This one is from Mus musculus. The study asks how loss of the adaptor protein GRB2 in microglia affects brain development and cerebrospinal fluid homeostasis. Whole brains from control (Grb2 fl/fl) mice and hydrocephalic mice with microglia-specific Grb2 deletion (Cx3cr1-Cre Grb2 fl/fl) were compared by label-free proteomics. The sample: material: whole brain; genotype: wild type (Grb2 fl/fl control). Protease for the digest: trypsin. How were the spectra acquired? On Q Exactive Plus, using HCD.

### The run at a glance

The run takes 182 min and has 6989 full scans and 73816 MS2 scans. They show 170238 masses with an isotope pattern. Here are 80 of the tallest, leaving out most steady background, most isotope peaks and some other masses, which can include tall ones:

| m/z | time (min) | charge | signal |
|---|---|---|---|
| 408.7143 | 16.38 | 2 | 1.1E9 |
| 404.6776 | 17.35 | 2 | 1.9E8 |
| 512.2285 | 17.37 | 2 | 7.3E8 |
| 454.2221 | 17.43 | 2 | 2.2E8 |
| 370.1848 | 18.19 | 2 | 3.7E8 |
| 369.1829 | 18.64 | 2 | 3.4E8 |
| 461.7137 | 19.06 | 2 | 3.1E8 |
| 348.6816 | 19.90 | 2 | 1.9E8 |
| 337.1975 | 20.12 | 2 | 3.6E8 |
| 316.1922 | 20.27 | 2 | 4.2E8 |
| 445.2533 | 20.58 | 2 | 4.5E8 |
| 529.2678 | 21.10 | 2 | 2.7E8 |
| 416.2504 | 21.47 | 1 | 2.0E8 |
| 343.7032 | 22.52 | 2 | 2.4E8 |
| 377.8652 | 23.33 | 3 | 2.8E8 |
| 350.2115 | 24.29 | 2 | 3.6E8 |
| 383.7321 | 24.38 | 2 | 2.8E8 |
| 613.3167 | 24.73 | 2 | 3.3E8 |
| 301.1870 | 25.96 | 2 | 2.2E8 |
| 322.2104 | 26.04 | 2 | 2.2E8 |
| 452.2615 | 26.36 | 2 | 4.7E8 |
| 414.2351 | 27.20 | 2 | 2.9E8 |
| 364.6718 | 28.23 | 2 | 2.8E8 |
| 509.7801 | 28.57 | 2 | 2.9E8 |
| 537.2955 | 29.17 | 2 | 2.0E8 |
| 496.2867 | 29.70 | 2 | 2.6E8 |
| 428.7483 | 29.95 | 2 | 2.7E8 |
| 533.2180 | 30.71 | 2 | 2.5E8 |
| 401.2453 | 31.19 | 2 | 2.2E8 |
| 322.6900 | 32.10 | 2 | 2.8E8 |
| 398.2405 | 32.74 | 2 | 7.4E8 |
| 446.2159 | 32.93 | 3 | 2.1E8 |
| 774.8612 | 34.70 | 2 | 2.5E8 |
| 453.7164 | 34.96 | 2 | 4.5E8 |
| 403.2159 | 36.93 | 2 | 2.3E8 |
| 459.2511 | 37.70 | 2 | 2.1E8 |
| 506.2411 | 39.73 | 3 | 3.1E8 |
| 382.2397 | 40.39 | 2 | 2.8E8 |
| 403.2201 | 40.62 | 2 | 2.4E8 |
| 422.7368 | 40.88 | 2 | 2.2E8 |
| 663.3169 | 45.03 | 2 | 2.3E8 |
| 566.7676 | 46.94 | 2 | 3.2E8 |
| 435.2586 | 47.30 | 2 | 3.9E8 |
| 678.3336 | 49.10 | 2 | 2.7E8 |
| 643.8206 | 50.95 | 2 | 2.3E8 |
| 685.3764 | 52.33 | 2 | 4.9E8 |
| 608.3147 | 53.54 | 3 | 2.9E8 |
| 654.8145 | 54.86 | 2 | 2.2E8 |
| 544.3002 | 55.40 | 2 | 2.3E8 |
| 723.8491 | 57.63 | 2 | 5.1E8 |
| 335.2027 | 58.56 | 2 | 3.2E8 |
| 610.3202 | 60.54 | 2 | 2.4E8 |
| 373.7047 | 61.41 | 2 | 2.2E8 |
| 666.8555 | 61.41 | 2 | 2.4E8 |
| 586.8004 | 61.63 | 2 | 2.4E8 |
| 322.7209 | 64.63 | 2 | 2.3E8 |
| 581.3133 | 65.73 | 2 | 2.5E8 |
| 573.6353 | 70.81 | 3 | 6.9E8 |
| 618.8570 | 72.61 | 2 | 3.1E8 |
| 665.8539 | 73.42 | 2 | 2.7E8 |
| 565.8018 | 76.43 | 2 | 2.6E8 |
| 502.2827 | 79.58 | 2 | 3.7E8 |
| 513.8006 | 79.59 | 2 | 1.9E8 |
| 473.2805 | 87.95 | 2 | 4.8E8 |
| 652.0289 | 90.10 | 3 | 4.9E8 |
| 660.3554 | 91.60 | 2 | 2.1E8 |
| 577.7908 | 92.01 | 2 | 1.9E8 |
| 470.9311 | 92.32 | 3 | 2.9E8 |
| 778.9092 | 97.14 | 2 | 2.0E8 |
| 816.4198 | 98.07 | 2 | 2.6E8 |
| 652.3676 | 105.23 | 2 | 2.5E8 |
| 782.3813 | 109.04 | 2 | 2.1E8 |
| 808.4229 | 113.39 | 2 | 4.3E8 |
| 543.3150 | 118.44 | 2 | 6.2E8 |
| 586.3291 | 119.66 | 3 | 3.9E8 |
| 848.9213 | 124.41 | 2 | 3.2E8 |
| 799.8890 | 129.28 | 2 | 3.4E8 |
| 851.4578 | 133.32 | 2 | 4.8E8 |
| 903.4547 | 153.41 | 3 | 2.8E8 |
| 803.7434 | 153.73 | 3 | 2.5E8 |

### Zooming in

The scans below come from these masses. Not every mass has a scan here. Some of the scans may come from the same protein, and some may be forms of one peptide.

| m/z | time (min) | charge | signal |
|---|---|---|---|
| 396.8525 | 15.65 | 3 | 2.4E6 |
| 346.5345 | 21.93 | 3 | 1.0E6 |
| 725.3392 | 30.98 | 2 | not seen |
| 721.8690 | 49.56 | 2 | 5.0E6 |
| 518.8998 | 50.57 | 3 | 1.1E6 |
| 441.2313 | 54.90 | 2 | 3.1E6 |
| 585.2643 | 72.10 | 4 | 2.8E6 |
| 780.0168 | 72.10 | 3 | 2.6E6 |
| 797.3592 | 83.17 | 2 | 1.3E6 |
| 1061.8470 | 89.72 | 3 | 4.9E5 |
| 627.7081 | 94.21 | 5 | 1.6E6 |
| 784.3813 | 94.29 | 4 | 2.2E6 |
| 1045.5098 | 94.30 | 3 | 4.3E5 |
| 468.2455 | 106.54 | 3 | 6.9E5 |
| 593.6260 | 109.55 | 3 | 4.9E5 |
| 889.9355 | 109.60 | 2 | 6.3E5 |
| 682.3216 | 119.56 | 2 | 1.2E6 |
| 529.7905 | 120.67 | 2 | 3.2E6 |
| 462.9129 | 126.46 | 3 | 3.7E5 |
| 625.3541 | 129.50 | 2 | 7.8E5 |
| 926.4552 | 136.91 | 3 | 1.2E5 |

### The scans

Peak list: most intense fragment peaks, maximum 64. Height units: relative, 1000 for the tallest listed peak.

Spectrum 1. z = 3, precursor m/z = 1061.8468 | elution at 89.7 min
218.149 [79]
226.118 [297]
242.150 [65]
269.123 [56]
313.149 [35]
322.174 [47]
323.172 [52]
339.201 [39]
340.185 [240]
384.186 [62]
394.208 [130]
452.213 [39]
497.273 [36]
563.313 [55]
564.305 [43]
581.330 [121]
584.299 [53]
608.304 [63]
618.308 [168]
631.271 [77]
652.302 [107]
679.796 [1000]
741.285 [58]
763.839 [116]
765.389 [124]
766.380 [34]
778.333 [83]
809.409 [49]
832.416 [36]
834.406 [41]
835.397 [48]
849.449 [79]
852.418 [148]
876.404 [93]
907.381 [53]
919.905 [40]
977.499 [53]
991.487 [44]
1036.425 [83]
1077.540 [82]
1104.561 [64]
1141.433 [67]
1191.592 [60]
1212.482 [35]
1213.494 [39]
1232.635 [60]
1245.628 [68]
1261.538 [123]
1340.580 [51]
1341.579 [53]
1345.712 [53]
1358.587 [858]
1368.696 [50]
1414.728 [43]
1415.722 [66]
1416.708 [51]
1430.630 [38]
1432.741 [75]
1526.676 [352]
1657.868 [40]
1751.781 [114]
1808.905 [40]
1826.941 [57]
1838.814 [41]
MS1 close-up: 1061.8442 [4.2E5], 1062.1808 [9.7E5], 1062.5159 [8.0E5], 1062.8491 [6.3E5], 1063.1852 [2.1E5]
Match: QLPLEPGNPTGQISPQPAPPQEEC[Carbamidomethyl]PSSEAK
Match confidence: high, 99%
From: MAP7 domain-containing protein 1 (Map7d1, A2AJI0)
Identified fragments:
218.149 [79] = y2
226.118 [297] = internal PQ
242.150 [65] = b2
269.123 [56] = internal PGN
313.149 [35] = internal NPT
322.174 [47] = b3-NH3
323.172 [52] = internal PQP
339.201 [39] = b3
340.185 [240] = internal PLE
384.186 [62] = internal PTGQ
394.208 [130] = internal PQPA
452.213 [39] = internal PPQE
497.273 [36] = internal PTGQI
563.313 [55] = b5-H2O
564.305 [43] = b5-NH3
581.330 [121] = b5
584.299 [53] = internal PTGQIS
608.304 [63] = internal PLEPGN
618.308 [168] = y6
631.271 [77] = y11++
652.302 [107] = ?
679.796 [1000] = y12++
741.285 [58] = internal PPQEEC[Carbamidomethyl]
763.839 [116] = y14++
765.389 [124] = ?
766.380 [34] = ?
778.333 [83] = y7
809.409 [49] = ?
832.416 [36] = b8-NH3
834.406 [41] = ?
835.397 [48] = ?
849.449 [79] = b8
852.418 [148] = ?
876.404 [93] = y16++
907.381 [53] = y8
919.905 [40] = y17++
977.499 [53] = ?
991.487 [44] = ?
1036.425 [83] = y9
1077.540 [82] = ?
1104.561 [64] = b11
1141.433 [67] = ?
1191.592 [60] = ?
1212.482 [35] = ?
1213.494 [39] = ?
1232.635 [60] = b12
1245.628 [68] = ?
1261.538 [123] = y11
1340.580 [51] = y12-H2O
1341.579 [53] = y12-NH3
1345.712 [53] = b13
1358.587 [858] = y12
1368.696 [50] = ?
1414.728 [43] = b14-H2O
1415.722 [66] = b14-NH3
1416.708 [51] = ?
1430.630 [38] = ?
1432.741 [75] = b14
1526.676 [352] = y14
1657.868 [40] = b16
1751.781 [114] = y16
1808.905 [40] = b18-NH3
1826.941 [57] = ?
1838.814 [41] = y17

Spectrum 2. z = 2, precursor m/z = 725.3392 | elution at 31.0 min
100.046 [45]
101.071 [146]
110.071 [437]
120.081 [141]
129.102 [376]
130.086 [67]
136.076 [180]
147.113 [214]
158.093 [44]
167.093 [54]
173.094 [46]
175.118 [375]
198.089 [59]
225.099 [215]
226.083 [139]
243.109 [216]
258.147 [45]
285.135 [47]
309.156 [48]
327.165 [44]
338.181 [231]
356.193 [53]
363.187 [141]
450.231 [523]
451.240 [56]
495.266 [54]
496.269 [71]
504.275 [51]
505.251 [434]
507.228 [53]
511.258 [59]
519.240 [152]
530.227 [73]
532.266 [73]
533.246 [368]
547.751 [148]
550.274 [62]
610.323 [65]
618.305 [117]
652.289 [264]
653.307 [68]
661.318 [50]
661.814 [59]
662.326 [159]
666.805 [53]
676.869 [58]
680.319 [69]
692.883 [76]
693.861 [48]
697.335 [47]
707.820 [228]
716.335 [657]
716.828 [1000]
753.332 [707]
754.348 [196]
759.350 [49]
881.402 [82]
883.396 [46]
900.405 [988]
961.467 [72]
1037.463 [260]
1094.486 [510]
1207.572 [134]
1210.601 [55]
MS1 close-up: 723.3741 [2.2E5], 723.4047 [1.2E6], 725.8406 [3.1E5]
Match: QNLGHFTSDTSSR
Match confidence: high, 99%
From: Tomoregulin-1 (Tmeff1, Q6PFE7)
Identified fragments:
100.046 [45] = ?
101.071 [146] = a1
110.071 [437] = imm. H
120.081 [141] = imm. F
129.102 [376] = ?
130.086 [67] = ?
136.076 [180] = ?
147.113 [214] = ?
158.093 [44] = y1-NH3
167.093 [54] = ?
173.094 [46] = ?
175.118 [375] = y1
198.089 [59] = ?
225.099 [215] = b2-H2O
226.083 [139] = b2-NH3
243.109 [216] = b2
258.147 [45] = ?
285.135 [47] = internal HF
309.156 [48] = ?
327.165 [44] = ?
338.181 [231] = b3-H2O
356.193 [53] = b3
363.187 [141] = ?
450.231 [523] = y4
451.240 [56] = ?
495.266 [54] = ?
496.269 [71] = ?
504.275 [51] = ?
505.251 [434] = ?
507.228 [53] = ?
511.258 [59] = ?
519.240 [152] = y9++
530.227 [73] = ?
532.266 [73] = b5-H2O
533.246 [368] = b5-NH3
547.751 [148] = y10++
550.274 [62] = b5
610.323 [65] = ?
618.305 [117] = ?
652.289 [264] = y6
653.307 [68] = ?
661.318 [50] = y12++
661.814 [59] = y12++ M+1
662.326 [159] = ?
666.805 [53] = ?
676.869 [58] = ?
680.319 [69] = b6-NH3
692.883 [76] = ?
693.861 [48] = ?
697.335 [47] = b6
707.820 [228] = ?
716.335 [657] = precursor-H2O++
716.828 [1000] = precursor-NH3++
753.332 [707] = y7
754.348 [196] = ?
759.350 [49] = ?
881.402 [82] = ?
883.396 [46] = ?
900.405 [988] = y8
961.467 [72] = ?
1037.463 [260] = y9
1094.486 [510] = y10
1207.572 [134] = y11
1210.601 [55] = ?

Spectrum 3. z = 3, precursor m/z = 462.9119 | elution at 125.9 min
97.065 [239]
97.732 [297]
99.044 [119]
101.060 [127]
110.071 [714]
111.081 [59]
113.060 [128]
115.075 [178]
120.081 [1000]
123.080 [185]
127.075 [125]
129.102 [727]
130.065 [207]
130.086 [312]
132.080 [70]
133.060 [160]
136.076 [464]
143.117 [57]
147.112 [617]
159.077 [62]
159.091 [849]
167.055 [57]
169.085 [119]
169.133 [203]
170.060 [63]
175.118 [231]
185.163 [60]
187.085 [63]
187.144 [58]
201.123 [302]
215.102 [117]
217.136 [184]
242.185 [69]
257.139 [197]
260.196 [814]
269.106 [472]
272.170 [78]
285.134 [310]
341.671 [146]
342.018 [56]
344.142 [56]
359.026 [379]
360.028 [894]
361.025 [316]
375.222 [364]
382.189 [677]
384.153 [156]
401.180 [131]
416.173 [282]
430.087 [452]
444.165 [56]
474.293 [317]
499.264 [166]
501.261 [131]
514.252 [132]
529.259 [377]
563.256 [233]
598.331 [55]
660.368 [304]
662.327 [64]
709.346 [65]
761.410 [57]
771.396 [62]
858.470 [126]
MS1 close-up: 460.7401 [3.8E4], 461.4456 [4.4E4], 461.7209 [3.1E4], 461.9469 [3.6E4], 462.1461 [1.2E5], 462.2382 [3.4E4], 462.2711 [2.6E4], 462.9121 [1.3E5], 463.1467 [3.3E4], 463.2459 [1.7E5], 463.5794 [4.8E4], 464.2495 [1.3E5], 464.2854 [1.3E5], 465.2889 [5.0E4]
Match: IMHFPTWVDLK
Match confidence: high, 99%
From: ATP-dependent RNA helicase DDX1 (Ddx1, Q91VR5)
Identified fragments:
97.065 [239] = ?
97.732 [297] = ?
99.044 [119] = ?
101.060 [127] = ?
110.071 [714] = imm. H
111.081 [59] = ?
113.060 [128] = ?
115.075 [178] = ?
120.081 [1000] = imm. F
123.080 [185] = ?
127.075 [125] = ?
129.102 [727] = y1-H2O
130.065 [207] = ?
130.086 [312] = y1-NH3
132.080 [70] = ?
133.060 [160] = ?
136.076 [464] = ?
143.117 [57] = ?
147.112 [617] = y1
159.077 [62] = ?
159.091 [849] = imm. W
167.055 [57] = ?
169.085 [119] = ?
169.133 [203] = ?
170.060 [63] = ?
175.118 [231] = ?
185.163 [60] = ?
187.085 [63] = ?
187.144 [58] = ?
201.123 [302] = ?
215.102 [117] = internal VD
217.136 [184] = a2
242.185 [69] = y2-H2O
257.139 [197] = internal HF-CO
260.196 [814] = y2
269.106 [472] = internal MH
272.170 [78] = ?
285.134 [310] = internal HF
341.671 [146] = ?
342.018 [56] = ?
344.142 [56] = ?
359.026 [379] = ?
360.028 [894] = ?
361.025 [316] = ?
375.222 [364] = y3
382.189 [677] = b3
384.153 [156] = ?
401.180 [131] = internal WVD
416.173 [282] = internal MHF
430.087 [452] = ?
444.165 [56] = ?
474.293 [317] = y4
499.264 [166] = ?
501.261 [131] = a4
514.252 [132] = ?
529.259 [377] = b4
563.256 [233] = ?
598.331 [55] = ?
660.368 [304] = y5
662.327 [64] = ?
709.346 [65] = b6-H2O
761.410 [57] = y6
771.396 [62] = ?
858.470 [126] = y7

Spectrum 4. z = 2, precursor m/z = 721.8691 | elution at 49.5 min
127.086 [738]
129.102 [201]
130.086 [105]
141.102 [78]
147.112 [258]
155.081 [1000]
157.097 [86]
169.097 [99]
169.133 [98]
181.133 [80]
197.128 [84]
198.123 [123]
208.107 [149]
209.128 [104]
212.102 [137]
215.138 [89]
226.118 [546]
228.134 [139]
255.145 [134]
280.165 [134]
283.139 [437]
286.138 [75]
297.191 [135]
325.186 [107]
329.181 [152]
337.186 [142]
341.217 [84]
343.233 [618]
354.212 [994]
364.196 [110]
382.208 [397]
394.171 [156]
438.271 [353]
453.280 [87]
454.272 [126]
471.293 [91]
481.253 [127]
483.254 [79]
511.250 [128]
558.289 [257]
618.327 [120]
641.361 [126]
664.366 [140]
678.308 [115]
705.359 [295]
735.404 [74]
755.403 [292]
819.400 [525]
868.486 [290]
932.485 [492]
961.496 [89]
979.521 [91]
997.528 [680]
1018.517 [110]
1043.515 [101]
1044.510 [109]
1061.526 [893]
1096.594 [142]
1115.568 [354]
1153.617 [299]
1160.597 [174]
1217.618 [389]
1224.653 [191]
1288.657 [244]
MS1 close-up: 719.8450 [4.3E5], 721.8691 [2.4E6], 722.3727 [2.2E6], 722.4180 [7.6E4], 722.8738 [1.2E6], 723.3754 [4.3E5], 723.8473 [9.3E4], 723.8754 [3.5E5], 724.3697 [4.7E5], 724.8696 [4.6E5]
Match: GPAGVELNSM[Oxidation]QPVK
Match confidence: high, 99%
From: Solute carrier family 2, facilitated glucose transporter member 3 (Slc2a3, P32037)
Identified fragments:
127.086 [738] = a2
129.102 [201] = y1-H2O
130.086 [105] = y1-NH3
141.102 [78] = internal PA-CO
147.112 [258] = y1
155.081 [1000] = b2
157.097 [86] = internal GV
169.097 [99] = internal PA
169.133 [98] = internal PV-CO
181.133 [80] = ?
197.128 [84] = internal PV
198.123 [123] = a3
208.107 [149] = b3-H2O
209.128 [104] = ?
212.102 [137] = ?
215.138 [89] = ?
226.118 [546] = b3
228.134 [139] = ?
255.145 [134] = a4
280.165 [134] = ?
283.139 [437] = b4
286.138 [75] = internal GVE
297.191 [135] = ?
325.186 [107] = internal QPV
329.181 [152] = ?
337.186 [142] = ?
341.217 [84] = ?
343.233 [618] = y3
354.212 [994] = a5
364.196 [110] = b5-H2O
382.208 [397] = b5
394.171 [156] = ?
438.271 [353] = ?
453.280 [87] = y4-H2O
454.272 [126] = ?
471.293 [91] = y4
481.253 [127] = ?
483.254 [79] = ?
511.250 [128] = b6
558.289 [257] = ?
618.327 [120] = y5
641.361 [126] = y6-CH4SO
664.366 [140] = ?
678.308 [115] = ?
705.359 [295] = y6
735.404 [74] = ?
755.403 [292] = y7-CH4SO
819.400 [525] = y7
868.486 [290] = y8-CH4SO
932.485 [492] = y8
961.496 [89] = ?
979.521 [91] = ?
997.528 [680] = y9-CH4SO
1018.517 [110] = ?
1043.515 [101] = y9-H2O
1044.510 [109] = y9-H2O M+1
1061.526 [893] = y9
1096.594 [142] = y10-CH4SO
1115.568 [354] = ?
1153.617 [299] = y11-CH4SO
1160.597 [174] = y10
1217.618 [389] = y11
1224.653 [191] = y12-CH4SO
1288.657 [244] = y12
Likely co-fragmented peptide: GGITPGPEAPEPPPK, charge 2, m/z 722.38; its peaks: b3 228.134, b4 329.181, y3 341.217, y4 438.271, b6 483.254, y6 664.366, y7 735.404, y9 961.496, y10 1018.517, y11 1115.568

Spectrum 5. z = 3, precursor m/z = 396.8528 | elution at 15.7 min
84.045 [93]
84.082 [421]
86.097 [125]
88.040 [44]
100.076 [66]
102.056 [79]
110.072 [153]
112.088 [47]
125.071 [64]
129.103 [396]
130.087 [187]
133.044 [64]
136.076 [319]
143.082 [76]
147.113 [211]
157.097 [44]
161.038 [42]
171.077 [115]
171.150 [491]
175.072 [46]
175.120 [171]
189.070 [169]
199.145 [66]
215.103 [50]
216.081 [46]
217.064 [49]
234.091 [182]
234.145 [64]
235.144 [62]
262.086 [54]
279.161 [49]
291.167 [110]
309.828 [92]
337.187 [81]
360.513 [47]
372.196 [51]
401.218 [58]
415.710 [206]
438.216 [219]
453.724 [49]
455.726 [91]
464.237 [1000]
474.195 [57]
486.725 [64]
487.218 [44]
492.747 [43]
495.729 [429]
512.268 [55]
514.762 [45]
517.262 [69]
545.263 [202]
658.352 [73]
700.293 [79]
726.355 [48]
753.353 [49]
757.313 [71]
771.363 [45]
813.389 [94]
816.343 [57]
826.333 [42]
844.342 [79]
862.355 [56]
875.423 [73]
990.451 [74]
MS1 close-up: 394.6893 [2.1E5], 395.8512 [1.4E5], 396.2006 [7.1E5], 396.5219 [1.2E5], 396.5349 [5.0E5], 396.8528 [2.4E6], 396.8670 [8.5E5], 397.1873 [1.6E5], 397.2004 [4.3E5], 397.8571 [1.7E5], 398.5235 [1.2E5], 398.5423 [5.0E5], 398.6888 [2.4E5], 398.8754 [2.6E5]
Match: C[Carbamidomethyl]TPSGERPER
Match confidence: high, 99%
From: MAP7 domain-containing protein 1 (Map7d1, A2AJI0)
Identified fragments:
84.045 [93] = imm. E-H2O
84.082 [421] = ?
86.097 [125] = ?
88.040 [44] = ?
100.076 [66] = ?
102.056 [79] = imm. E
110.072 [153] = ?
112.088 [47] = imm. R-NH3
125.071 [64] = ?
129.103 [396] = ?
130.087 [187] = ?
133.044 [64] = a1
136.076 [319] = ?
143.082 [76] = ?
147.113 [211] = ?
157.097 [44] = ?
161.038 [42] = ?
171.077 [115] = ?
171.150 [491] = ?
175.072 [46] = ?
175.120 [171] = y1
189.070 [169] = ?
199.145 [66] = ?
215.103 [50] = ?
216.081 [46] = ?
217.064 [49] = ?
234.091 [182] = a2
234.145 [64] = ?
235.144 [62] = ?
262.086 [54] = b2
279.161 [49] = y4++
291.167 [110] = ?
309.828 [92] = y8+++
337.187 [81] = ?
360.513 [47] = ?
372.196 [51] = y6++
401.218 [58] = y3
415.710 [206] = y7++
438.216 [219] = ?
453.724 [49] = ?
455.726 [91] = y8-NH3++
464.237 [1000] = y8++
474.195 [57] = ?
486.725 [64] = ?
487.218 [44] = ?
492.747 [43] = ?
495.729 [429] = ?
512.268 [55] = ?
514.762 [45] = y9++
517.262 [69] = ?
545.263 [202] = ?
658.352 [73] = ?
700.293 [79] = ?
726.355 [48] = y6-NH3
753.353 [49] = ?
757.313 [71] = ?
771.363 [45] = ?
813.389 [94] = y7-NH3
816.343 [57] = ?
826.333 [42] = ?
844.342 [79] = ?
862.355 [56] = ?
875.423 [73] = ?
990.451 [74] = ?
Likely co-fragmented peptide: VVDSDRPEGSK, charge 3, m/z 396.87; its peaks: y1 147.113, b2 199.145, y2 234.145, y3 291.167, y5 517.262, y8 875.423, y9 990.451

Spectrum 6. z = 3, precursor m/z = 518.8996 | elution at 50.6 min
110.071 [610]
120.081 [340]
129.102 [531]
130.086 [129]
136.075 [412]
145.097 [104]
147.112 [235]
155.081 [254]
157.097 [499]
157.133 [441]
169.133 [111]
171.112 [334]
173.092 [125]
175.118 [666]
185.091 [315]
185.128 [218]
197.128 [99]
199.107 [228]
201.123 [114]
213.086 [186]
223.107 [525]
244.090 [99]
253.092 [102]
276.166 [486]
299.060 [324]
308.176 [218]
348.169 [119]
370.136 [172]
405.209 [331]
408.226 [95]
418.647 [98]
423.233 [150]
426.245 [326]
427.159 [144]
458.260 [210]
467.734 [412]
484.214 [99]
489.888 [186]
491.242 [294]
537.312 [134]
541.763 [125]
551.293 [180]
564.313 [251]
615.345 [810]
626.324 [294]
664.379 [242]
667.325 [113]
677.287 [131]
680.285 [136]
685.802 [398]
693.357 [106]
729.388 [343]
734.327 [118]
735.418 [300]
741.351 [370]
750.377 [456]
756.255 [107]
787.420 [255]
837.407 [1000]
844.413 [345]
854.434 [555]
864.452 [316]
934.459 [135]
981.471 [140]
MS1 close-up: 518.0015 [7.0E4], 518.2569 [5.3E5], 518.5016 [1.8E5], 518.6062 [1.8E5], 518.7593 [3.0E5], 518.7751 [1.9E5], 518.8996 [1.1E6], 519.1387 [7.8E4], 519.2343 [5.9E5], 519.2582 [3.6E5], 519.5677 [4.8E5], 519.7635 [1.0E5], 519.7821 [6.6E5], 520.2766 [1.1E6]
Match: SSNTDSSSSSSPGNIK
Match confidence: low, 55%
Other candidates: something else (low, 45%)
From: D6Ertd527e protein (D6Ertd527e, B2RXP9), if the peptide is right
Identified fragments:
110.071 [610] = ?
120.081 [340] = ?
129.102 [531] = y1-H2O
130.086 [129] = y1-NH3
136.075 [412] = ?
145.097 [104] = ?
147.112 [235] = y1
155.081 [254] = ?
157.097 [499] = ?
157.133 [441] = ?
169.133 [111] = ?
171.112 [334] = ?
173.092 [125] = ?
175.118 [666] = ?
185.091 [315] = ?
185.128 [218] = ?
197.128 [99] = ?
199.107 [228] = ?
201.123 [114] = ?
213.086 [186] = ?
223.107 [525] = ?
244.090 [99] = ?
253.092 [102] = ?
276.166 [486] = ?
299.060 [324] = ?
308.176 [218] = y6++
348.169 [119] = ?
370.136 [172] = ?
405.209 [331] = ?
408.226 [95] = ?
418.647 [98] = ?
423.233 [150] = ?
426.245 [326] = ?
427.159 [144] = ?
458.260 [210] = ?
467.734 [412] = ?
484.214 [99] = ?
489.888 [186] = y15+++
491.242 [294] = ?
537.312 [134] = ?
541.763 [125] = ?
551.293 [180] = ?
564.313 [251] = ?
615.345 [810] = y6
626.324 [294] = ?
664.379 [242] = ?
667.325 [113] = ?
677.287 [131] = ?
680.285 [136] = ?
685.802 [398] = ?
693.357 [106] = ?
729.388 [343] = ?
734.327 [118] = y15++
735.418 [300] = ?
741.351 [370] = ?
750.377 [456] = ?
756.255 [107] = ?
787.420 [255] = ?
837.407 [1000] = ?
844.413 [345] = ?
854.434 [555] = ?
864.452 [316] = ?
934.459 [135] = ?
981.471 [140] = ?

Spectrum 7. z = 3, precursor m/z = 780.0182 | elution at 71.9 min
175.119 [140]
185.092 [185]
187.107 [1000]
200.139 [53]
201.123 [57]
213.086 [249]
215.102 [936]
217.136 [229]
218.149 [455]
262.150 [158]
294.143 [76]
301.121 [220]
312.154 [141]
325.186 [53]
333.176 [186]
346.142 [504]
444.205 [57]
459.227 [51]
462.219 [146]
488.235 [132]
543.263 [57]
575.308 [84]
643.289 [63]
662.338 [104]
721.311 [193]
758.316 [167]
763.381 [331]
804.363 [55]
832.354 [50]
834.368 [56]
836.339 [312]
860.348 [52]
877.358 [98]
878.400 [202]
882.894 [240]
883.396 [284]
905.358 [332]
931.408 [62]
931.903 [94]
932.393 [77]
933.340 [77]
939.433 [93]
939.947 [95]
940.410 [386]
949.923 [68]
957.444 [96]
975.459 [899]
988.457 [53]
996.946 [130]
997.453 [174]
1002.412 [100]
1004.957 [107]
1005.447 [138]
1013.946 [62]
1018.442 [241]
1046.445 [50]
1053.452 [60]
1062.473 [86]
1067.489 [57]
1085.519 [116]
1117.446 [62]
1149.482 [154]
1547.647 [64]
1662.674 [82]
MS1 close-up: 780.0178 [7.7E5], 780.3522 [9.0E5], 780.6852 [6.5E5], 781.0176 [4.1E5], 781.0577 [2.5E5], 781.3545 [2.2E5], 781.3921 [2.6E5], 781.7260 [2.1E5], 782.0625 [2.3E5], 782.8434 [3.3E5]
Match: DPVQCSRDVM[Oxidation]ICPDTSLEDAK
Match confidence: high, 99%
From: Parkinson disease protein 7 homolog (Park7, Q99LX0)
Identified fragments:
175.119 [140] = ?
185.092 [185] = a2
187.107 [1000] = ?
200.139 [53] = y2-H2O
201.123 [57] = y2-NH3
213.086 [249] = b2
215.102 [936] = ?
217.136 [229] = ?
218.149 [455] = y2
262.150 [158] = ?
294.143 [76] = b3-H2O
301.121 [220] = ?
312.154 [141] = b3
325.186 [53] = internal PVQ
333.176 [186] = y3
346.142 [504] = ?
444.205 [57] = y4-H2O
459.227 [51] = ?
462.219 [146] = y4
488.235 [132] = y9++
543.263 [57] = ?
575.308 [84] = y5
643.289 [63] = internal PDTSLE
662.338 [104] = y6
721.311 [193] = ?
758.316 [167] = ?
763.381 [331] = y7
804.363 [55] = ?
832.354 [50] = ?
834.368 [56] = ?
836.339 [312] = ?
860.348 [52] = ?
877.358 [98] = ?
878.400 [202] = y8
882.894 [240] = ?
883.396 [284] = ?
905.358 [332] = ?
931.408 [62] = ?
931.903 [94] = ?
932.393 [77] = ?
933.340 [77] = ?
939.433 [93] = ?
939.947 [95] = ?
940.410 [386] = ?
949.923 [68] = y17++
957.444 [96] = y9-H2O
975.459 [899] = y9
988.457 [53] = ?
996.946 [130] = ?
997.453 [174] = ?
1002.412 [100] = ?
1004.957 [107] = ?
1005.447 [138] = ?
1013.946 [62] = y18++
1018.442 [241] = ?
1046.445 [50] = ?
1053.452 [60] = ?
1062.473 [86] = ?
1067.489 [57] = ?
1085.519 [116] = ?
1117.446 [62] = ?
1149.482 [154] = ?
1547.647 [64] = ?
1662.674 [82] = ?

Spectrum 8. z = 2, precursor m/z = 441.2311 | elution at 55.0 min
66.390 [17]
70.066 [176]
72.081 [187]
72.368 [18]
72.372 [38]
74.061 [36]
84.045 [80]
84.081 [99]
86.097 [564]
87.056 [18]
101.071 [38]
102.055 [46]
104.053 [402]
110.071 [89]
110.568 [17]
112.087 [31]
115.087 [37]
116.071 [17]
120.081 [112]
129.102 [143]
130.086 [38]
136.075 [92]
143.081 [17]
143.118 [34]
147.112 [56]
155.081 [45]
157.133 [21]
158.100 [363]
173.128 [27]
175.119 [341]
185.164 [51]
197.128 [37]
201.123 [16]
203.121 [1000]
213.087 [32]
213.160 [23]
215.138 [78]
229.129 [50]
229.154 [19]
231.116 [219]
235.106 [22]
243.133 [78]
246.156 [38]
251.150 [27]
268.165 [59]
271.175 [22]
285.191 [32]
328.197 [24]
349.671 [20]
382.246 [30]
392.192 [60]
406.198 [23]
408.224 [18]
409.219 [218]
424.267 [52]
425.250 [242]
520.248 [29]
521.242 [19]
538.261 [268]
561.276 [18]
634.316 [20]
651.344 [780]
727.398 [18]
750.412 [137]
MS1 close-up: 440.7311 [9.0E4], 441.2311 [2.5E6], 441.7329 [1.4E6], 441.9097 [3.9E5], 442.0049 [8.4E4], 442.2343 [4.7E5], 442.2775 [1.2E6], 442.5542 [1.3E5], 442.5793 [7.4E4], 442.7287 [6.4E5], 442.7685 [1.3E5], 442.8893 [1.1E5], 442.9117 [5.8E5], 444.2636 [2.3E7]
Match: MVLEYAR
Match confidence: high, 99%
From: Beta-hexosaminidase subunit beta (Hexb, P20060)
Identified fragments:
66.390 [17] = ?
70.066 [176] = ?
72.081 [187] = imm. V
72.368 [18] = ?
72.372 [38] = ?
74.061 [36] = ?
84.045 [80] = imm. E-H2O
84.081 [99] = ?
86.097 [564] = imm. L/I
87.056 [18] = ?
101.071 [38] = ?
102.055 [46] = imm. E
104.053 [402] = imm. M
110.071 [89] = ?
110.568 [17] = ?
112.087 [31] = imm. R-NH3
115.087 [37] = ?
116.071 [17] = ?
120.081 [112] = ?
129.102 [143] = ?
130.086 [38] = ?
136.075 [92] = imm. Y
143.081 [17] = ?
143.118 [34] = ?
147.112 [56] = ?
155.081 [45] = ?
157.133 [21] = ?
158.100 [363] = ?
173.128 [27] = ?
175.119 [341] = y1
185.164 [51] = internal VL-CO
197.128 [37] = ?
201.123 [16] = ?
203.121 [1000] = a2
213.087 [32] = ?
213.160 [23] = internal VL
215.138 [78] = internal LE-CO
229.129 [50] = y2-NH3
229.154 [19] = ?
231.116 [219] = b2
235.106 [22] = internal YA
243.133 [78] = internal LE
246.156 [38] = y2
251.150 [27] = ?
268.165 [59] = ?
271.175 [22] = ?
285.191 [32] = ?
328.197 [24] = ?
349.671 [20] = ?
382.246 [30] = ?
392.192 [60] = y3-NH3
406.198 [23] = internal LEY
408.224 [18] = ?
409.219 [218] = y3
424.267 [52] = ?
425.250 [242] = ?
520.248 [29] = y4-H2O
521.242 [19] = ?
538.261 [268] = y4
561.276 [18] = ?
634.316 [20] = y5-NH3
651.344 [780] = y5
727.398 [18] = ?
750.412 [137] = y6

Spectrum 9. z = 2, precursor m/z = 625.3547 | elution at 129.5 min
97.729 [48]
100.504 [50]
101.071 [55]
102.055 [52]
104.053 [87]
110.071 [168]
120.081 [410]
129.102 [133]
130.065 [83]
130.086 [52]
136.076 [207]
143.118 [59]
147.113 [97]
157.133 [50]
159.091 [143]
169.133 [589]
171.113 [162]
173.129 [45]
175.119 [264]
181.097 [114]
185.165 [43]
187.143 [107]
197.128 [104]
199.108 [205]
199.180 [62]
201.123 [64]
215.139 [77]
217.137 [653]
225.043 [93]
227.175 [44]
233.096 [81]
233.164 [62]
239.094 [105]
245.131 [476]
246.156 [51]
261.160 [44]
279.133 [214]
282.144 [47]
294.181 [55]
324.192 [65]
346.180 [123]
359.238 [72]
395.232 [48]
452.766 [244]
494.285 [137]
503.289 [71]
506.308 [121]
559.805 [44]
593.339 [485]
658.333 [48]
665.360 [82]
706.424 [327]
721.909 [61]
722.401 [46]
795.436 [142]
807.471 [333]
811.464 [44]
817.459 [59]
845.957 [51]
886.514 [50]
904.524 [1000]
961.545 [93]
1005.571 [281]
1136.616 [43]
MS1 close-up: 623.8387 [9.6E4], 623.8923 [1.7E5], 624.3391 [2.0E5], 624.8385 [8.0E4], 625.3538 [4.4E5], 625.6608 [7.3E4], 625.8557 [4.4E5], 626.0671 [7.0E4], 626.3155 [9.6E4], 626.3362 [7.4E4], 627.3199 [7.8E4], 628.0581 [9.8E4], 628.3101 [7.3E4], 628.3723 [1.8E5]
Match: LMTPTLSFLAR
Match confidence: high, 99%
From: MAP7 domain-containing protein 1 (Map7d1, A2AJI0)
Identified fragments:
97.729 [48] = ?
100.504 [50] = ?
101.071 [55] = ?
102.055 [52] = ?
104.053 [87] = imm. M
110.071 [168] = ?
120.081 [410] = imm. F
129.102 [133] = ?
130.065 [83] = ?
130.086 [52] = ?
136.076 [207] = ?
143.118 [59] = ?
147.113 [97] = ?
157.133 [50] = ?
159.091 [143] = ?
169.133 [589] = ?
171.113 [162] = internal TP-CO
173.129 [45] = internal LS-CO
175.119 [264] = y1
181.097 [114] = internal TP-H2O
185.165 [43] = ?
187.143 [107] = internal TL-CO
197.128 [104] = internal TL-H2O
199.108 [205] = internal TP
199.180 [62] = ?
201.123 [64] = internal LS
215.139 [77] = internal TL
217.137 [653] = a2
225.043 [93] = ?
227.175 [44] = ?
233.096 [81] = internal MT
233.164 [62] = internal FL-CO
239.094 [105] = ?
245.131 [476] = b2
246.156 [51] = y2
261.160 [44] = internal FL
279.133 [214] = ?
282.144 [47] = ?
294.181 [55] = ?
324.192 [65] = ?
346.180 [123] = b3
359.238 [72] = y3
395.232 [48] = y7-H2O++
452.766 [244] = y8++
494.285 [137] = y9-H2O++
503.289 [71] = y9++
506.308 [121] = y4
559.805 [44] = y10-H2O++
593.339 [485] = y5
658.333 [48] = ?
665.360 [82] = ?
706.424 [327] = y6
721.909 [61] = ?
722.401 [46] = ?
795.436 [142] = ?
807.471 [333] = y7
811.464 [44] = ?
817.459 [59] = ?
845.957 [51] = ?
886.514 [50] = y8-H2O
904.524 [1000] = y8
961.545 [93] = ?
1005.571 [281] = y9
1136.616 [43] = y10

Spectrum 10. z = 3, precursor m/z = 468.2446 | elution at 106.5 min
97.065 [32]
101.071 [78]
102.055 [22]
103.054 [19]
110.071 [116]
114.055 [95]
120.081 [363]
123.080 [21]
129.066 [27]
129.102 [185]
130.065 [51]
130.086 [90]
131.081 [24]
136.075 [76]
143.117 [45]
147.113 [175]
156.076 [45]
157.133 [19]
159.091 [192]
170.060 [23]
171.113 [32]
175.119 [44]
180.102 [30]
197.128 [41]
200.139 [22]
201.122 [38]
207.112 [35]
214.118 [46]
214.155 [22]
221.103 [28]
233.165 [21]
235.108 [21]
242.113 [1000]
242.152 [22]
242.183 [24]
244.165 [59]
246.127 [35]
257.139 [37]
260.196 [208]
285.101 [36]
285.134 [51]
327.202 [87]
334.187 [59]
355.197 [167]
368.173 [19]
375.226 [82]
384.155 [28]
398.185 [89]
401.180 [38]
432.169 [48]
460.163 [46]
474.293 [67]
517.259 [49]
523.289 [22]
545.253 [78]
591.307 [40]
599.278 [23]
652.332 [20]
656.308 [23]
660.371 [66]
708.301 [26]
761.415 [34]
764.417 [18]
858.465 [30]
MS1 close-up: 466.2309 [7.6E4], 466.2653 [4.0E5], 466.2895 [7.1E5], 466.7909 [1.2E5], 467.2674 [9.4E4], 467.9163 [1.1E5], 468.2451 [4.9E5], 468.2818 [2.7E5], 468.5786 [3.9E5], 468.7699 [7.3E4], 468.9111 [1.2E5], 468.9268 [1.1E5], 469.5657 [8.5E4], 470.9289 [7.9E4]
Against scan 3, the neutral mass is about 16.00 Da heavier. Shared peaks include that scan's y1, y2, y3, y4, y5, y6 and y7. Moved by the same mass: scan 3's b3 to 398.185, b4 to 545.253.
Match: IM[Oxidation]HFPTWVDLK
Match confidence: high, 99%
From: ATP-dependent RNA helicase DDX1 (Ddx1, Q91VR5)
Identified fragments:
97.065 [32] = ?
101.071 [78] = ?
102.055 [22] = ?
103.054 [19] = ?
110.071 [116] = imm. H
114.055 [95] = ?
120.081 [363] = imm. F
123.080 [21] = ?
129.066 [27] = ?
129.102 [185] = y1-H2O
130.065 [51] = ?
130.086 [90] = y1-NH3
131.081 [24] = ?
136.075 [76] = ?
143.117 [45] = ?
147.113 [175] = y1
156.076 [45] = ?
157.133 [19] = ?
159.091 [192] = imm. W
170.060 [23] = ?
171.113 [32] = ?
175.119 [44] = ?
180.102 [30] = ?
197.128 [41] = b2-CH4SO
200.139 [22] = ?
201.122 [38] = ?
207.112 [35] = ?
214.118 [46] = ?
214.155 [22] = ?
221.103 [28] = ?
233.165 [21] = ?
235.108 [21] = ?
242.113 [1000] = ?
242.152 [22] = ?
242.183 [24] = ?
244.165 [59] = ?
246.127 [35] = ?
257.139 [37] = ?
260.196 [208] = y2
285.101 [36] = ?
285.134 [51] = ?
327.202 [87] = ?
334.187 [59] = b3-CH4SO
355.197 [167] = ?
368.173 [19] = ?
375.226 [82] = y3
384.155 [28] = ?
398.185 [89] = b3
401.180 [38] = internal WVD
432.169 [48] = internal M[Oxidation]HF
460.163 [46] = ?
474.293 [67] = y4
517.259 [49] = a4
523.289 [22] = ?
545.253 [78] = b4
591.307 [40] = ?
599.278 [23] = internal PTWVD
652.332 [20] = ?
656.308 [23] = ?
660.371 [66] = y5
708.301 [26] = ?
761.415 [34] = y6
764.417 [18] = ?
858.465 [30] = y7

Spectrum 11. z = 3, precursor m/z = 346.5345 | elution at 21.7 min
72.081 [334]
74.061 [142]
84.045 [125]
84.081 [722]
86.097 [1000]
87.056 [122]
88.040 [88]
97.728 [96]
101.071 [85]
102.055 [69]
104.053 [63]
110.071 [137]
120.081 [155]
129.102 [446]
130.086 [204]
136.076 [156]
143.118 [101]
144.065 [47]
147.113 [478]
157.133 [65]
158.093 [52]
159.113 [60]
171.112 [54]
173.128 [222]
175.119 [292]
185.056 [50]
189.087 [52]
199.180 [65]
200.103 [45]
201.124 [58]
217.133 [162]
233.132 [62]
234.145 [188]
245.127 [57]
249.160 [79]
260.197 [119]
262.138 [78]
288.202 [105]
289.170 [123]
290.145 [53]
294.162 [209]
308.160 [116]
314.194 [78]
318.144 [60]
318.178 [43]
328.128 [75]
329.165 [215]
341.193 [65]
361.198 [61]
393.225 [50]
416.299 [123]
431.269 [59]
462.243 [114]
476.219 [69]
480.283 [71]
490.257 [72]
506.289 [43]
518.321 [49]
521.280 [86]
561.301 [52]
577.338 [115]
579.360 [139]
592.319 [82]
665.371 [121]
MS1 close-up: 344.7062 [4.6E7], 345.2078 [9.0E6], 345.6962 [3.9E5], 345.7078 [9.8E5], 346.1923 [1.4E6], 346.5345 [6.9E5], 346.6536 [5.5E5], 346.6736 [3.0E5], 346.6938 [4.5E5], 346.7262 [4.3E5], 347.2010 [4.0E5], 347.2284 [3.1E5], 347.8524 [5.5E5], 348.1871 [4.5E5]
Match: KPFPINHGK
Match confidence: medium, 80%
Other candidates: something else (very low, 20%)
From: Ubiquitin carboxyl-terminal hydrolase isozyme L3 (Uchl3, Q9JKB1) (or a close relative), if the peptide is right
Identified fragments:
72.081 [334] = ?
74.061 [142] = y1++
84.045 [125] = ?
84.081 [722] = imm. K-NH3
86.097 [1000] = imm. L/I
87.056 [122] = imm. N
88.040 [88] = ?
97.728 [96] = ?
101.071 [85] = ?
102.055 [69] = ?
104.053 [63] = ?
110.071 [137] = imm. H
120.081 [155] = imm. F
129.102 [446] = y1-H2O
130.086 [204] = y1-NH3
136.076 [156] = ?
143.118 [101] = ?
144.065 [47] = ?
147.113 [478] = y1
157.133 [65] = ?
158.093 [52] = ?
159.113 [60] = ?
171.112 [54] = ?
173.128 [222] = ?
175.119 [292] = ?
185.056 [50] = ?
189.087 [52] = ?
199.180 [65] = ?
200.103 [45] = ?
201.124 [58] = ?
217.133 [162] = ?
233.132 [62] = ?
234.145 [188] = ?
245.127 [57] = ?
249.160 [79] = ?
260.197 [119] = ?
262.138 [78] = ?
288.202 [105] = ?
289.170 [123] = ?
290.145 [53] = ?
294.162 [209] = ?
308.160 [116] = ?
314.194 [78] = ?
318.144 [60] = ?
318.178 [43] = ?
328.128 [75] = ?
329.165 [215] = ?
341.193 [65] = y3
361.198 [61] = ?
393.225 [50] = ?
416.299 [123] = ?
431.269 [59] = ?
462.243 [114] = internal PINH
476.219 [69] = ?
480.283 [71] = ?
490.257 [72] = ?
506.289 [43] = ?
518.321 [49] = ?
521.280 [86] = ?
561.301 [52] = ?
577.338 [115] = ?
579.360 [139] = ?
592.319 [82] = ?
665.371 [121] = y6

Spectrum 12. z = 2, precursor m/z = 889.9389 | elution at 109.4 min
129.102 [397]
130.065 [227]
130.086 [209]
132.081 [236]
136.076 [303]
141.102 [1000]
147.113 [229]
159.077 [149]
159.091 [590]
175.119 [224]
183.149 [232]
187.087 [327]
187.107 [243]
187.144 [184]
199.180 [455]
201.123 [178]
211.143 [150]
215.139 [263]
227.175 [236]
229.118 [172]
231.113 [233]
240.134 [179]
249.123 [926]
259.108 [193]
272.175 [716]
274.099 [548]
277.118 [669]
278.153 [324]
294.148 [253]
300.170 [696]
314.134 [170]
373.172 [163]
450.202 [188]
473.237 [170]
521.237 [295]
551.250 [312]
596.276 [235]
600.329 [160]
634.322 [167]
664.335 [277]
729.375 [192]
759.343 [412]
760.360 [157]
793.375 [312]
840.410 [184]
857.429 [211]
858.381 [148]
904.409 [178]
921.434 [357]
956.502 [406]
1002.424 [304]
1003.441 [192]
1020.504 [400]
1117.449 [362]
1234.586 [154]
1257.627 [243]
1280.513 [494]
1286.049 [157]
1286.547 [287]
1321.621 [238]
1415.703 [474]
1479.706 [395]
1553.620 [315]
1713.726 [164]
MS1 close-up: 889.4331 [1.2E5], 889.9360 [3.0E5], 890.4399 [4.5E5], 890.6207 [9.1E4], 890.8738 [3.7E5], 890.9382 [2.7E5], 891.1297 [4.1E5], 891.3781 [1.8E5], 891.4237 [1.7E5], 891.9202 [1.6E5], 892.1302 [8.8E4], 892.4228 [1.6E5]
Match: LWGTSDVVQEIQEM[Oxidation]K
Match confidence: high, 99%
From: Solute carrier family 2, facilitated glucose transporter member 3 (Slc2a3, P32037)
Identified fragments:
129.102 [397] = y1-H2O
130.065 [227] = ?
130.086 [209] = y1-NH3
132.081 [236] = ?
136.076 [303] = ?
141.102 [1000] = ?
147.113 [229] = y1
159.077 [149] = ?
159.091 [590] = imm. W
175.119 [224] = ?
183.149 [232] = ?
187.087 [327] = ?
187.107 [243] = ?
187.144 [184] = ?
199.180 [455] = ?
201.123 [178] = ?
211.143 [150] = ?
215.139 [263] = ?
227.175 [236] = ?
229.118 [172] = ?
231.113 [233] = ?
240.134 [179] = ?
249.123 [926] = ?
259.108 [193] = ?
272.175 [716] = a2
274.099 [548] = ?
277.118 [669] = y2-NH3
278.153 [324] = ?
294.148 [253] = y2
300.170 [696] = b2
314.134 [170] = ?
373.172 [163] = ?
450.202 [188] = ?
473.237 [170] = ?
521.237 [295] = ?
551.250 [312] = y4
596.276 [235] = ?
600.329 [160] = ?
634.322 [167] = ?
664.335 [277] = y5
729.375 [192] = y6-CH4SO
759.343 [412] = ?
760.360 [157] = ?
793.375 [312] = y6
840.410 [184] = b8-H2O
857.429 [211] = y7-CH4SO
858.381 [148] = ?
904.409 [178] = y7-NH3
921.434 [357] = y7
956.502 [406] = y8-CH4SO
1002.424 [304] = ?
1003.441 [192] = ?
1020.504 [400] = y8
1117.449 [362] = ?
1234.586 [154] = y10
1257.627 [243] = y11-CH4SO
1280.513 [494] = ?
1286.049 [157] = ?
1286.547 [287] = ?
1321.621 [238] = y11
1415.703 [474] = y13-CH4SO
1479.706 [395] = y13
1553.620 [315] = ?
1713.726 [164] = ?

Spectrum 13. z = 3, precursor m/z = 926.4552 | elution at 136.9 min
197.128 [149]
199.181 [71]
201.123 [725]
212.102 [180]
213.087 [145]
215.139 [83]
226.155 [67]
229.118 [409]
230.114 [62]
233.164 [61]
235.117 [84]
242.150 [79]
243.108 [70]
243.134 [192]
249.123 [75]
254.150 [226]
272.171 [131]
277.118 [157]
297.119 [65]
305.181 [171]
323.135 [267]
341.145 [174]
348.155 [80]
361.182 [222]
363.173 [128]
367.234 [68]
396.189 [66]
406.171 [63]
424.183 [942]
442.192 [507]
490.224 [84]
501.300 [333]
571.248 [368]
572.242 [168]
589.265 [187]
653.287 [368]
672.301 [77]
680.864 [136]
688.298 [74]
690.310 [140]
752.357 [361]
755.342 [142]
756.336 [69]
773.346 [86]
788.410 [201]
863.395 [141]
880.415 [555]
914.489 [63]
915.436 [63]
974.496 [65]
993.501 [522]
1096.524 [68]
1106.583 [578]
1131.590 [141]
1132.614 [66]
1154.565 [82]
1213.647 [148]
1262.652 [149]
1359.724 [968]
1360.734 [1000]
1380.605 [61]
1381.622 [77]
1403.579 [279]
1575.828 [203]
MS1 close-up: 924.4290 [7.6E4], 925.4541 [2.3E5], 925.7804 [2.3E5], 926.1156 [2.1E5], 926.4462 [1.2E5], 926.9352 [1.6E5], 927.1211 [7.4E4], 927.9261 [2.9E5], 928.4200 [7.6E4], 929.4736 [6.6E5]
Match: DIIEDEDGIAMPHQWLEGNLPVSAK
Match confidence: fairly high, 90%
From: Diacylglycerol kinase delta (Dgkd, E9PUQ8)
Identified fragments:
197.128 [149] = ?
199.181 [71] = ?
201.123 [725] = a2
212.102 [180] = ?
213.087 [145] = ?
215.139 [83] = ?
226.155 [67] = ?
229.118 [409] = b2
230.114 [62] = ?
233.164 [61] = ?
235.117 [84] = ?
242.150 [79] = y5-H2O++
243.108 [70] = ?
243.134 [192] = ?
249.123 [75] = ?
254.150 [226] = ?
272.171 [131] = ?
277.118 [157] = ?
297.119 [65] = ?
305.181 [171] = y3
323.135 [267] = ?
341.145 [174] = ?
348.155 [80] = ?
361.182 [222] = ?
363.173 [128] = ?
367.234 [68] = ?
396.189 [66] = ?
406.171 [63] = ?
424.183 [942] = ?
442.192 [507] = ?
490.224 [84] = ?
501.300 [333] = y5
571.248 [368] = ?
572.242 [168] = ?
589.265 [187] = ?
653.287 [368] = ?
672.301 [77] = ?
680.864 [136] = ?
688.298 [74] = ?
690.310 [140] = ?
752.357 [361] = ?
755.342 [142] = ?
756.336 [69] = ?
773.346 [86] = ?
788.410 [201] = y14++
863.395 [141] = ?
880.415 [555] = ?
914.489 [63] = y9
915.436 [63] = ?
974.496 [65] = y18++
993.501 [522] = ?
1096.524 [68] = y20++
1106.583 [578] = ?
1131.590 [141] = ?
1132.614 [66] = ?
1154.565 [82] = ?
1213.647 [148] = y11
1262.652 [149] = ?
1359.724 [968] = ?
1360.734 [1000] = ?
1380.605 [61] = ?
1381.622 [77] = ?
1403.579 [279] = ?
1575.828 [203] = y14

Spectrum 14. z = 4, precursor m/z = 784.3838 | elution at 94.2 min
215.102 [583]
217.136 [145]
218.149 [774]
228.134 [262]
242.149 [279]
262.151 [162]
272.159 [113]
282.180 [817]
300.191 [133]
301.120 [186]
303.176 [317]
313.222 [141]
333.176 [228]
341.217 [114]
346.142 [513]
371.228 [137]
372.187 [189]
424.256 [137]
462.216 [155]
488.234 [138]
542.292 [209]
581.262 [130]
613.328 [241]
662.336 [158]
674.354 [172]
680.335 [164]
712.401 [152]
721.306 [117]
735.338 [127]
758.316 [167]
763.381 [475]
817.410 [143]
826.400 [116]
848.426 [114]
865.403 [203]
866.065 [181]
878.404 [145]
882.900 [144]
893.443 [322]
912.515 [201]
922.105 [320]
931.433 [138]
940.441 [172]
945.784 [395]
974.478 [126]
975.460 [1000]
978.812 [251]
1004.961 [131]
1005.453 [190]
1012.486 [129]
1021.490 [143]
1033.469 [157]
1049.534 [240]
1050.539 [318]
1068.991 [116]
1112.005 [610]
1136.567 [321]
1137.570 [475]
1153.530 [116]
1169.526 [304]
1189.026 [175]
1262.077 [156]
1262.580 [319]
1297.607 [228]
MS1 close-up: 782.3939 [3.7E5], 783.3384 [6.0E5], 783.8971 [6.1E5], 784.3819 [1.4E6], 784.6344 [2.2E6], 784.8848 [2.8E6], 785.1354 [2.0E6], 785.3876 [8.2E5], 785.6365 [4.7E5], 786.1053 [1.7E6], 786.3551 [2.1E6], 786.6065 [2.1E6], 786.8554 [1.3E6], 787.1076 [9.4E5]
Relative to scan 7, this peptide measures about 796.47 Da heavier. Recurring here: scan 7's y2, y3, y4, y6, y7, y8, y9 and y9++.
Match: VTVAGLAGKDPVQCSRDVM[Oxidation]ICPDTSLEDAK
Match confidence: high, 99%
From: Parkinson disease protein 7 homolog (Park7, Q99LX0)
Identified fragments:
215.102 [583] = internal DV
217.136 [145] = ?
218.149 [774] = y2
228.134 [262] = internal VQ
242.149 [279] = internal AGL
262.151 [162] = ?
272.159 [113] = internal TVA
282.180 [817] = b3-H2O
300.191 [133] = b3
301.120 [186] = ?
303.176 [317] = ?
313.222 [141] = ?
333.176 [228] = y3
341.217 [114] = internal VAGL
346.142 [513] = ?
371.228 [137] = b4
372.187 [189] = internal AGKD
424.256 [137] = ?
462.216 [155] = y4
488.234 [138] = y9++
542.292 [209] = ?
581.262 [130] = ?
613.328 [241] = ?
662.336 [158] = y6
674.354 [172] = ?
680.335 [164] = ?
712.401 [152] = ?
721.306 [117] = ?
735.338 [127] = ?
758.316 [167] = ?
763.381 [475] = y7
817.410 [143] = ?
826.400 [116] = ?
848.426 [114] = ?
865.403 [203] = y24+++
866.065 [181] = ?
878.404 [145] = y8
882.900 [144] = ?
893.443 [322] = ?
912.515 [201] = b10
922.105 [320] = y26+++
931.433 [138] = ?
940.441 [172] = ?
945.784 [395] = y27+++
974.478 [126] = ?
975.460 [1000] = y9
978.812 [251] = y28+++
1004.961 [131] = ?
1005.453 [190] = ?
1012.486 [129] = y29+++
1021.490 [143] = ?
1033.469 [157] = ?
1049.534 [240] = ?
1050.539 [318] = ?
1068.991 [116] = ?
1112.005 [610] = y20++
1136.567 [321] = ?
1137.570 [475] = ?
1153.530 [116] = ?
1169.526 [304] = y21++
1189.026 [175] = ?
1262.077 [156] = y23++
1262.580 [319] = y23++ M+1
1297.607 [228] = y24++

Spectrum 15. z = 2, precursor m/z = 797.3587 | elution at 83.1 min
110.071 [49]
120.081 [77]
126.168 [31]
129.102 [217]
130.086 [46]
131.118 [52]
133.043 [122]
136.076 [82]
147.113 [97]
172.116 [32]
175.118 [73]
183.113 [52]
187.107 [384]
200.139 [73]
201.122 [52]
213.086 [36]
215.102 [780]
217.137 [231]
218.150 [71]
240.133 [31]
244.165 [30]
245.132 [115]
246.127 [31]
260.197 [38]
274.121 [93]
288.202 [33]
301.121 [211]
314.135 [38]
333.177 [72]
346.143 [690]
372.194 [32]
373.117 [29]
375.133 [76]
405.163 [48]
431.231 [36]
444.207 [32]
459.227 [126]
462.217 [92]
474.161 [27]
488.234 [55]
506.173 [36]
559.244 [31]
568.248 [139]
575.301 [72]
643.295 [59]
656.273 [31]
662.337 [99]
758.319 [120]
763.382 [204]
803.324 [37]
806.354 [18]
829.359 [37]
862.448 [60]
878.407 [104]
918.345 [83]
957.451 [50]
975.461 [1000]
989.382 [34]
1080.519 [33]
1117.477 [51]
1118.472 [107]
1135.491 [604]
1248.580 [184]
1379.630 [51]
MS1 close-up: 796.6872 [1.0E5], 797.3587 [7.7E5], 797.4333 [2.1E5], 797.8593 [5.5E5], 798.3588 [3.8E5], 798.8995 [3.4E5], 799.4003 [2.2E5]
Against scan 7, the neutral mass is about 744.33 Da lighter. Recurring here: that scan's y3, y4, y5, y6, y7, y8, y9 and y9++.
Match: DVMIC[Carbamidomethyl]PDTSLEDAK
Match confidence: high, 99%
From: Parkinson disease protein 7 homolog (Park7, Q99LX0)
Identified fragments:
110.071 [49] = ?
120.081 [77] = ?
126.168 [31] = ?
129.102 [217] = y1-H2O
130.086 [46] = y1-NH3
131.118 [52] = ?
133.043 [122] = imm. C(cam)
136.076 [82] = ?
147.113 [97] = y1
172.116 [32] = ?
175.118 [73] = ?
183.113 [52] = ?
187.107 [384] = a2
200.139 [73] = y2-H2O
201.122 [52] = y2-NH3
213.086 [36] = internal PD
215.102 [780] = b2
217.137 [231] = internal MI-CO
218.150 [71] = y2
240.133 [31] = ?
244.165 [30] = ?
245.132 [115] = internal MI
246.127 [31] = internal IC[Carbamidomethyl]-CO
260.197 [38] = ?
274.121 [93] = internal IC[Carbamidomethyl]
288.202 [33] = ?
301.121 [211] = ?
314.135 [38] = internal PDT
333.177 [72] = y3
346.143 [690] = b3
372.194 [32] = ?
373.117 [29] = internal C[Carbamidomethyl]PD
375.133 [76] = ?
405.163 [48] = internal MIC[Carbamidomethyl]
431.231 [36] = a4
444.207 [32] = y4-H2O
459.227 [126] = b4
462.217 [92] = y4
474.161 [27] = ?
488.234 [55] = y9++
506.173 [36] = ?
559.244 [31] = y10-H2O++
568.248 [139] = y10++
575.301 [72] = y5
643.295 [59] = internal PDTSLE
656.273 [31] = ?
662.337 [99] = y6
758.319 [120] = ?
763.382 [204] = y7
803.324 [37] = ?
806.354 [18] = ?
829.359 [37] = ?
862.448 [60] = ?
878.407 [104] = y8
918.345 [83] = ?
957.451 [50] = y9-H2O
975.461 [1000] = y9
989.382 [34] = ?
1080.519 [33] = ?
1117.477 [51] = y10-H2O
1118.472 [107] = y10-NH3
1135.491 [604] = y10
1248.580 [184] = y11
1379.630 [51] = y12

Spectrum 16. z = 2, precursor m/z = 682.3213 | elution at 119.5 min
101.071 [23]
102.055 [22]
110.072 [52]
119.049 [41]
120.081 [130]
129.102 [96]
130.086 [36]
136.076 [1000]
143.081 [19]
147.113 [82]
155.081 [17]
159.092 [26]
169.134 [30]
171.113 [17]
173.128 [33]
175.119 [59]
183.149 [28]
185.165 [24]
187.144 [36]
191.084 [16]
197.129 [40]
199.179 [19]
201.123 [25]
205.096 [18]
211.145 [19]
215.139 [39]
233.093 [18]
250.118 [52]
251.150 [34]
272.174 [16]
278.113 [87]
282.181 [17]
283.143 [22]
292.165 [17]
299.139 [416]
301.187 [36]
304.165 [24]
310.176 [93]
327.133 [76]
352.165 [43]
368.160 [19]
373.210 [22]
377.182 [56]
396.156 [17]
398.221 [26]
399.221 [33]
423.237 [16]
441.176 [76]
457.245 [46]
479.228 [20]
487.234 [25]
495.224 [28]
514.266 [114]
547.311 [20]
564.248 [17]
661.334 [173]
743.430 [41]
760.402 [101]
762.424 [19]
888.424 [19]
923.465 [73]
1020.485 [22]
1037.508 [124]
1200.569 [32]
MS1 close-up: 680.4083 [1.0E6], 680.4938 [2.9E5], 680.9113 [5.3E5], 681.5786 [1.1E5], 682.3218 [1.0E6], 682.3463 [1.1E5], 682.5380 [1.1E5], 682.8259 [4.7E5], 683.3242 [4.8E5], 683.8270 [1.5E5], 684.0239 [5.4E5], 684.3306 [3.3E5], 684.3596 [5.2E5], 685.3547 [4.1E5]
Match: YYNYVFGFYK
Match confidence: high, 99%
From: Beta-hexosaminidase subunit beta (Hexb, P20060)
Identified fragments:
101.071 [23] = ?
102.055 [22] = ?
110.072 [52] = ?
119.049 [41] = ?
120.081 [130] = imm. F
129.102 [96] = y1-H2O
130.086 [36] = y1-NH3
136.076 [1000] = imm. Y
143.081 [19] = ?
147.113 [82] = y1
155.081 [17] = ?
159.092 [26] = ?
169.134 [30] = ?
171.113 [17] = ?
173.128 [33] = ?
175.119 [59] = ?
183.149 [28] = ?
185.165 [24] = ?
187.144 [36] = ?
191.084 [16] = ?
197.129 [40] = ?
199.179 [19] = ?
201.123 [25] = ?
205.096 [18] = internal FG
211.145 [19] = ?
215.139 [39] = ?
233.093 [18] = ?
250.118 [52] = internal YN-CO
251.150 [34] = ?
272.174 [16] = ?
278.113 [87] = internal YN
282.181 [17] = ?
283.143 [22] = ?
292.165 [17] = y2-H2O
299.139 [416] = a2
301.187 [36] = ?
304.165 [24] = internal VFG
310.176 [93] = y2
327.133 [76] = b2
352.165 [43] = internal FGF
368.160 [19] = internal GFY
373.210 [22] = ?
377.182 [56] = internal NYV
396.156 [17] = ?
398.221 [26] = ?
399.221 [33] = ?
423.237 [16] = ?
441.176 [76] = b3
457.245 [46] = y3
479.228 [20] = ?
487.234 [25] = ?
495.224 [28] = ?
514.266 [114] = y4
547.311 [20] = ?
564.248 [17] = ?
661.334 [173] = y5
743.430 [41] = ?
760.402 [101] = y6
762.424 [19] = ?
888.424 [19] = ?
923.465 [73] = y7
1020.485 [22] = y8-NH3
1037.508 [124] = y8
1200.569 [32] = y9

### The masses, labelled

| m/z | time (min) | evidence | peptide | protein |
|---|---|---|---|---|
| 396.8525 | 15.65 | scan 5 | C[Carbamidomethyl]TPSGERPER | Map7d1 |
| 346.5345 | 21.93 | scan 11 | KPFPINHGK (uncertain) | Uchl3 (or a close relative), if the peptide is right |
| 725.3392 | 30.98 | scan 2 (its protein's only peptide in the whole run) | QNLGHFTSDTSSR | Tmeff1 (rests on one peptide) |
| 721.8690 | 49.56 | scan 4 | GPAGVELNSM[Oxidation]QPVK | Slc2a3 |
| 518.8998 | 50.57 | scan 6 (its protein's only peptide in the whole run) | SSNTDSSSSSSPGNIK (uncertain) | D6Ertd527e, if the peptide is right (rests on one peptide) |
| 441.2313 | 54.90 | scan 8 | MVLEYAR | Hexb |
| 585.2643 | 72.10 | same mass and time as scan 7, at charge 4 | DPVQCSRDVM[Oxidation]ICPDTSLEDAK | Park7 |
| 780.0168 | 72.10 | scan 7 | DPVQCSRDVM[Oxidation]ICPDTSLEDAK | Park7 |
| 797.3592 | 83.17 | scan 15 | DVMIC[Carbamidomethyl]PDTSLEDAK | Park7 |
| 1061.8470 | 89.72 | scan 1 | QLPLEPGNPTGQISPQPAPPQEEC[Carbamidomethyl]PSSEAK | Map7d1 |
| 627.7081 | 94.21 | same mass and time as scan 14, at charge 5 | VTVAGLAGKDPVQCSRDVM[Oxidation]ICPDTSLEDAK | Park7 |
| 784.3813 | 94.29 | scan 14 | VTVAGLAGKDPVQCSRDVM[Oxidation]ICPDTSLEDAK | Park7 |
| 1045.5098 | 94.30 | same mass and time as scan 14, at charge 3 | VTVAGLAGKDPVQCSRDVM[Oxidation]ICPDTSLEDAK | Park7 |
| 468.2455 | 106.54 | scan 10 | IM[Oxidation]HFPTWVDLK | Ddx1 |
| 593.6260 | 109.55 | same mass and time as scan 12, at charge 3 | LWGTSDVVQEIQEM[Oxidation]K | Slc2a3 |
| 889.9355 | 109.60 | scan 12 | LWGTSDVVQEIQEM[Oxidation]K | Slc2a3 |
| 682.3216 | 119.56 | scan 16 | YYNYVFGFYK | Hexb |
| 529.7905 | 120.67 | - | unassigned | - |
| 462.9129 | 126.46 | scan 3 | IMHFPTWVDLK | Ddx1 |
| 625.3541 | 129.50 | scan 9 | LMTPTLSFLAR | Map7d1 |
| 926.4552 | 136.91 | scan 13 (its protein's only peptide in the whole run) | DIIEDEDGIAMPHQWLEGNLPVSAK | Dgkd (rests on one peptide) |

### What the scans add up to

- Scans 1, 5 and 9: 3 peptides of MAP7 domain-containing protein 1 (Map7d1, A2AJI0). These scans cover residues 65-94, 302-312 and 384-393 of its 846 residues.
- Scans 4 and 12: 2 peptides of Solute carrier family 2, facilitated glucose transporter member 3 (Slc2a3, P32037). These scans cover residues 229-243 and 474-487 of its 493 residues.
- Scans 7, 14 and 15: 3 peptides of Parkinson disease protein 7 homolog (Park7, Q99LX0). These scans cover residues 33-62 of its 189 residues.
- Scans 8 and 16: 2 peptides of Beta-hexosaminidase subunit beta (Hexb, P20060). These scans cover residues 80-89 and 252-258 of its 536 residues.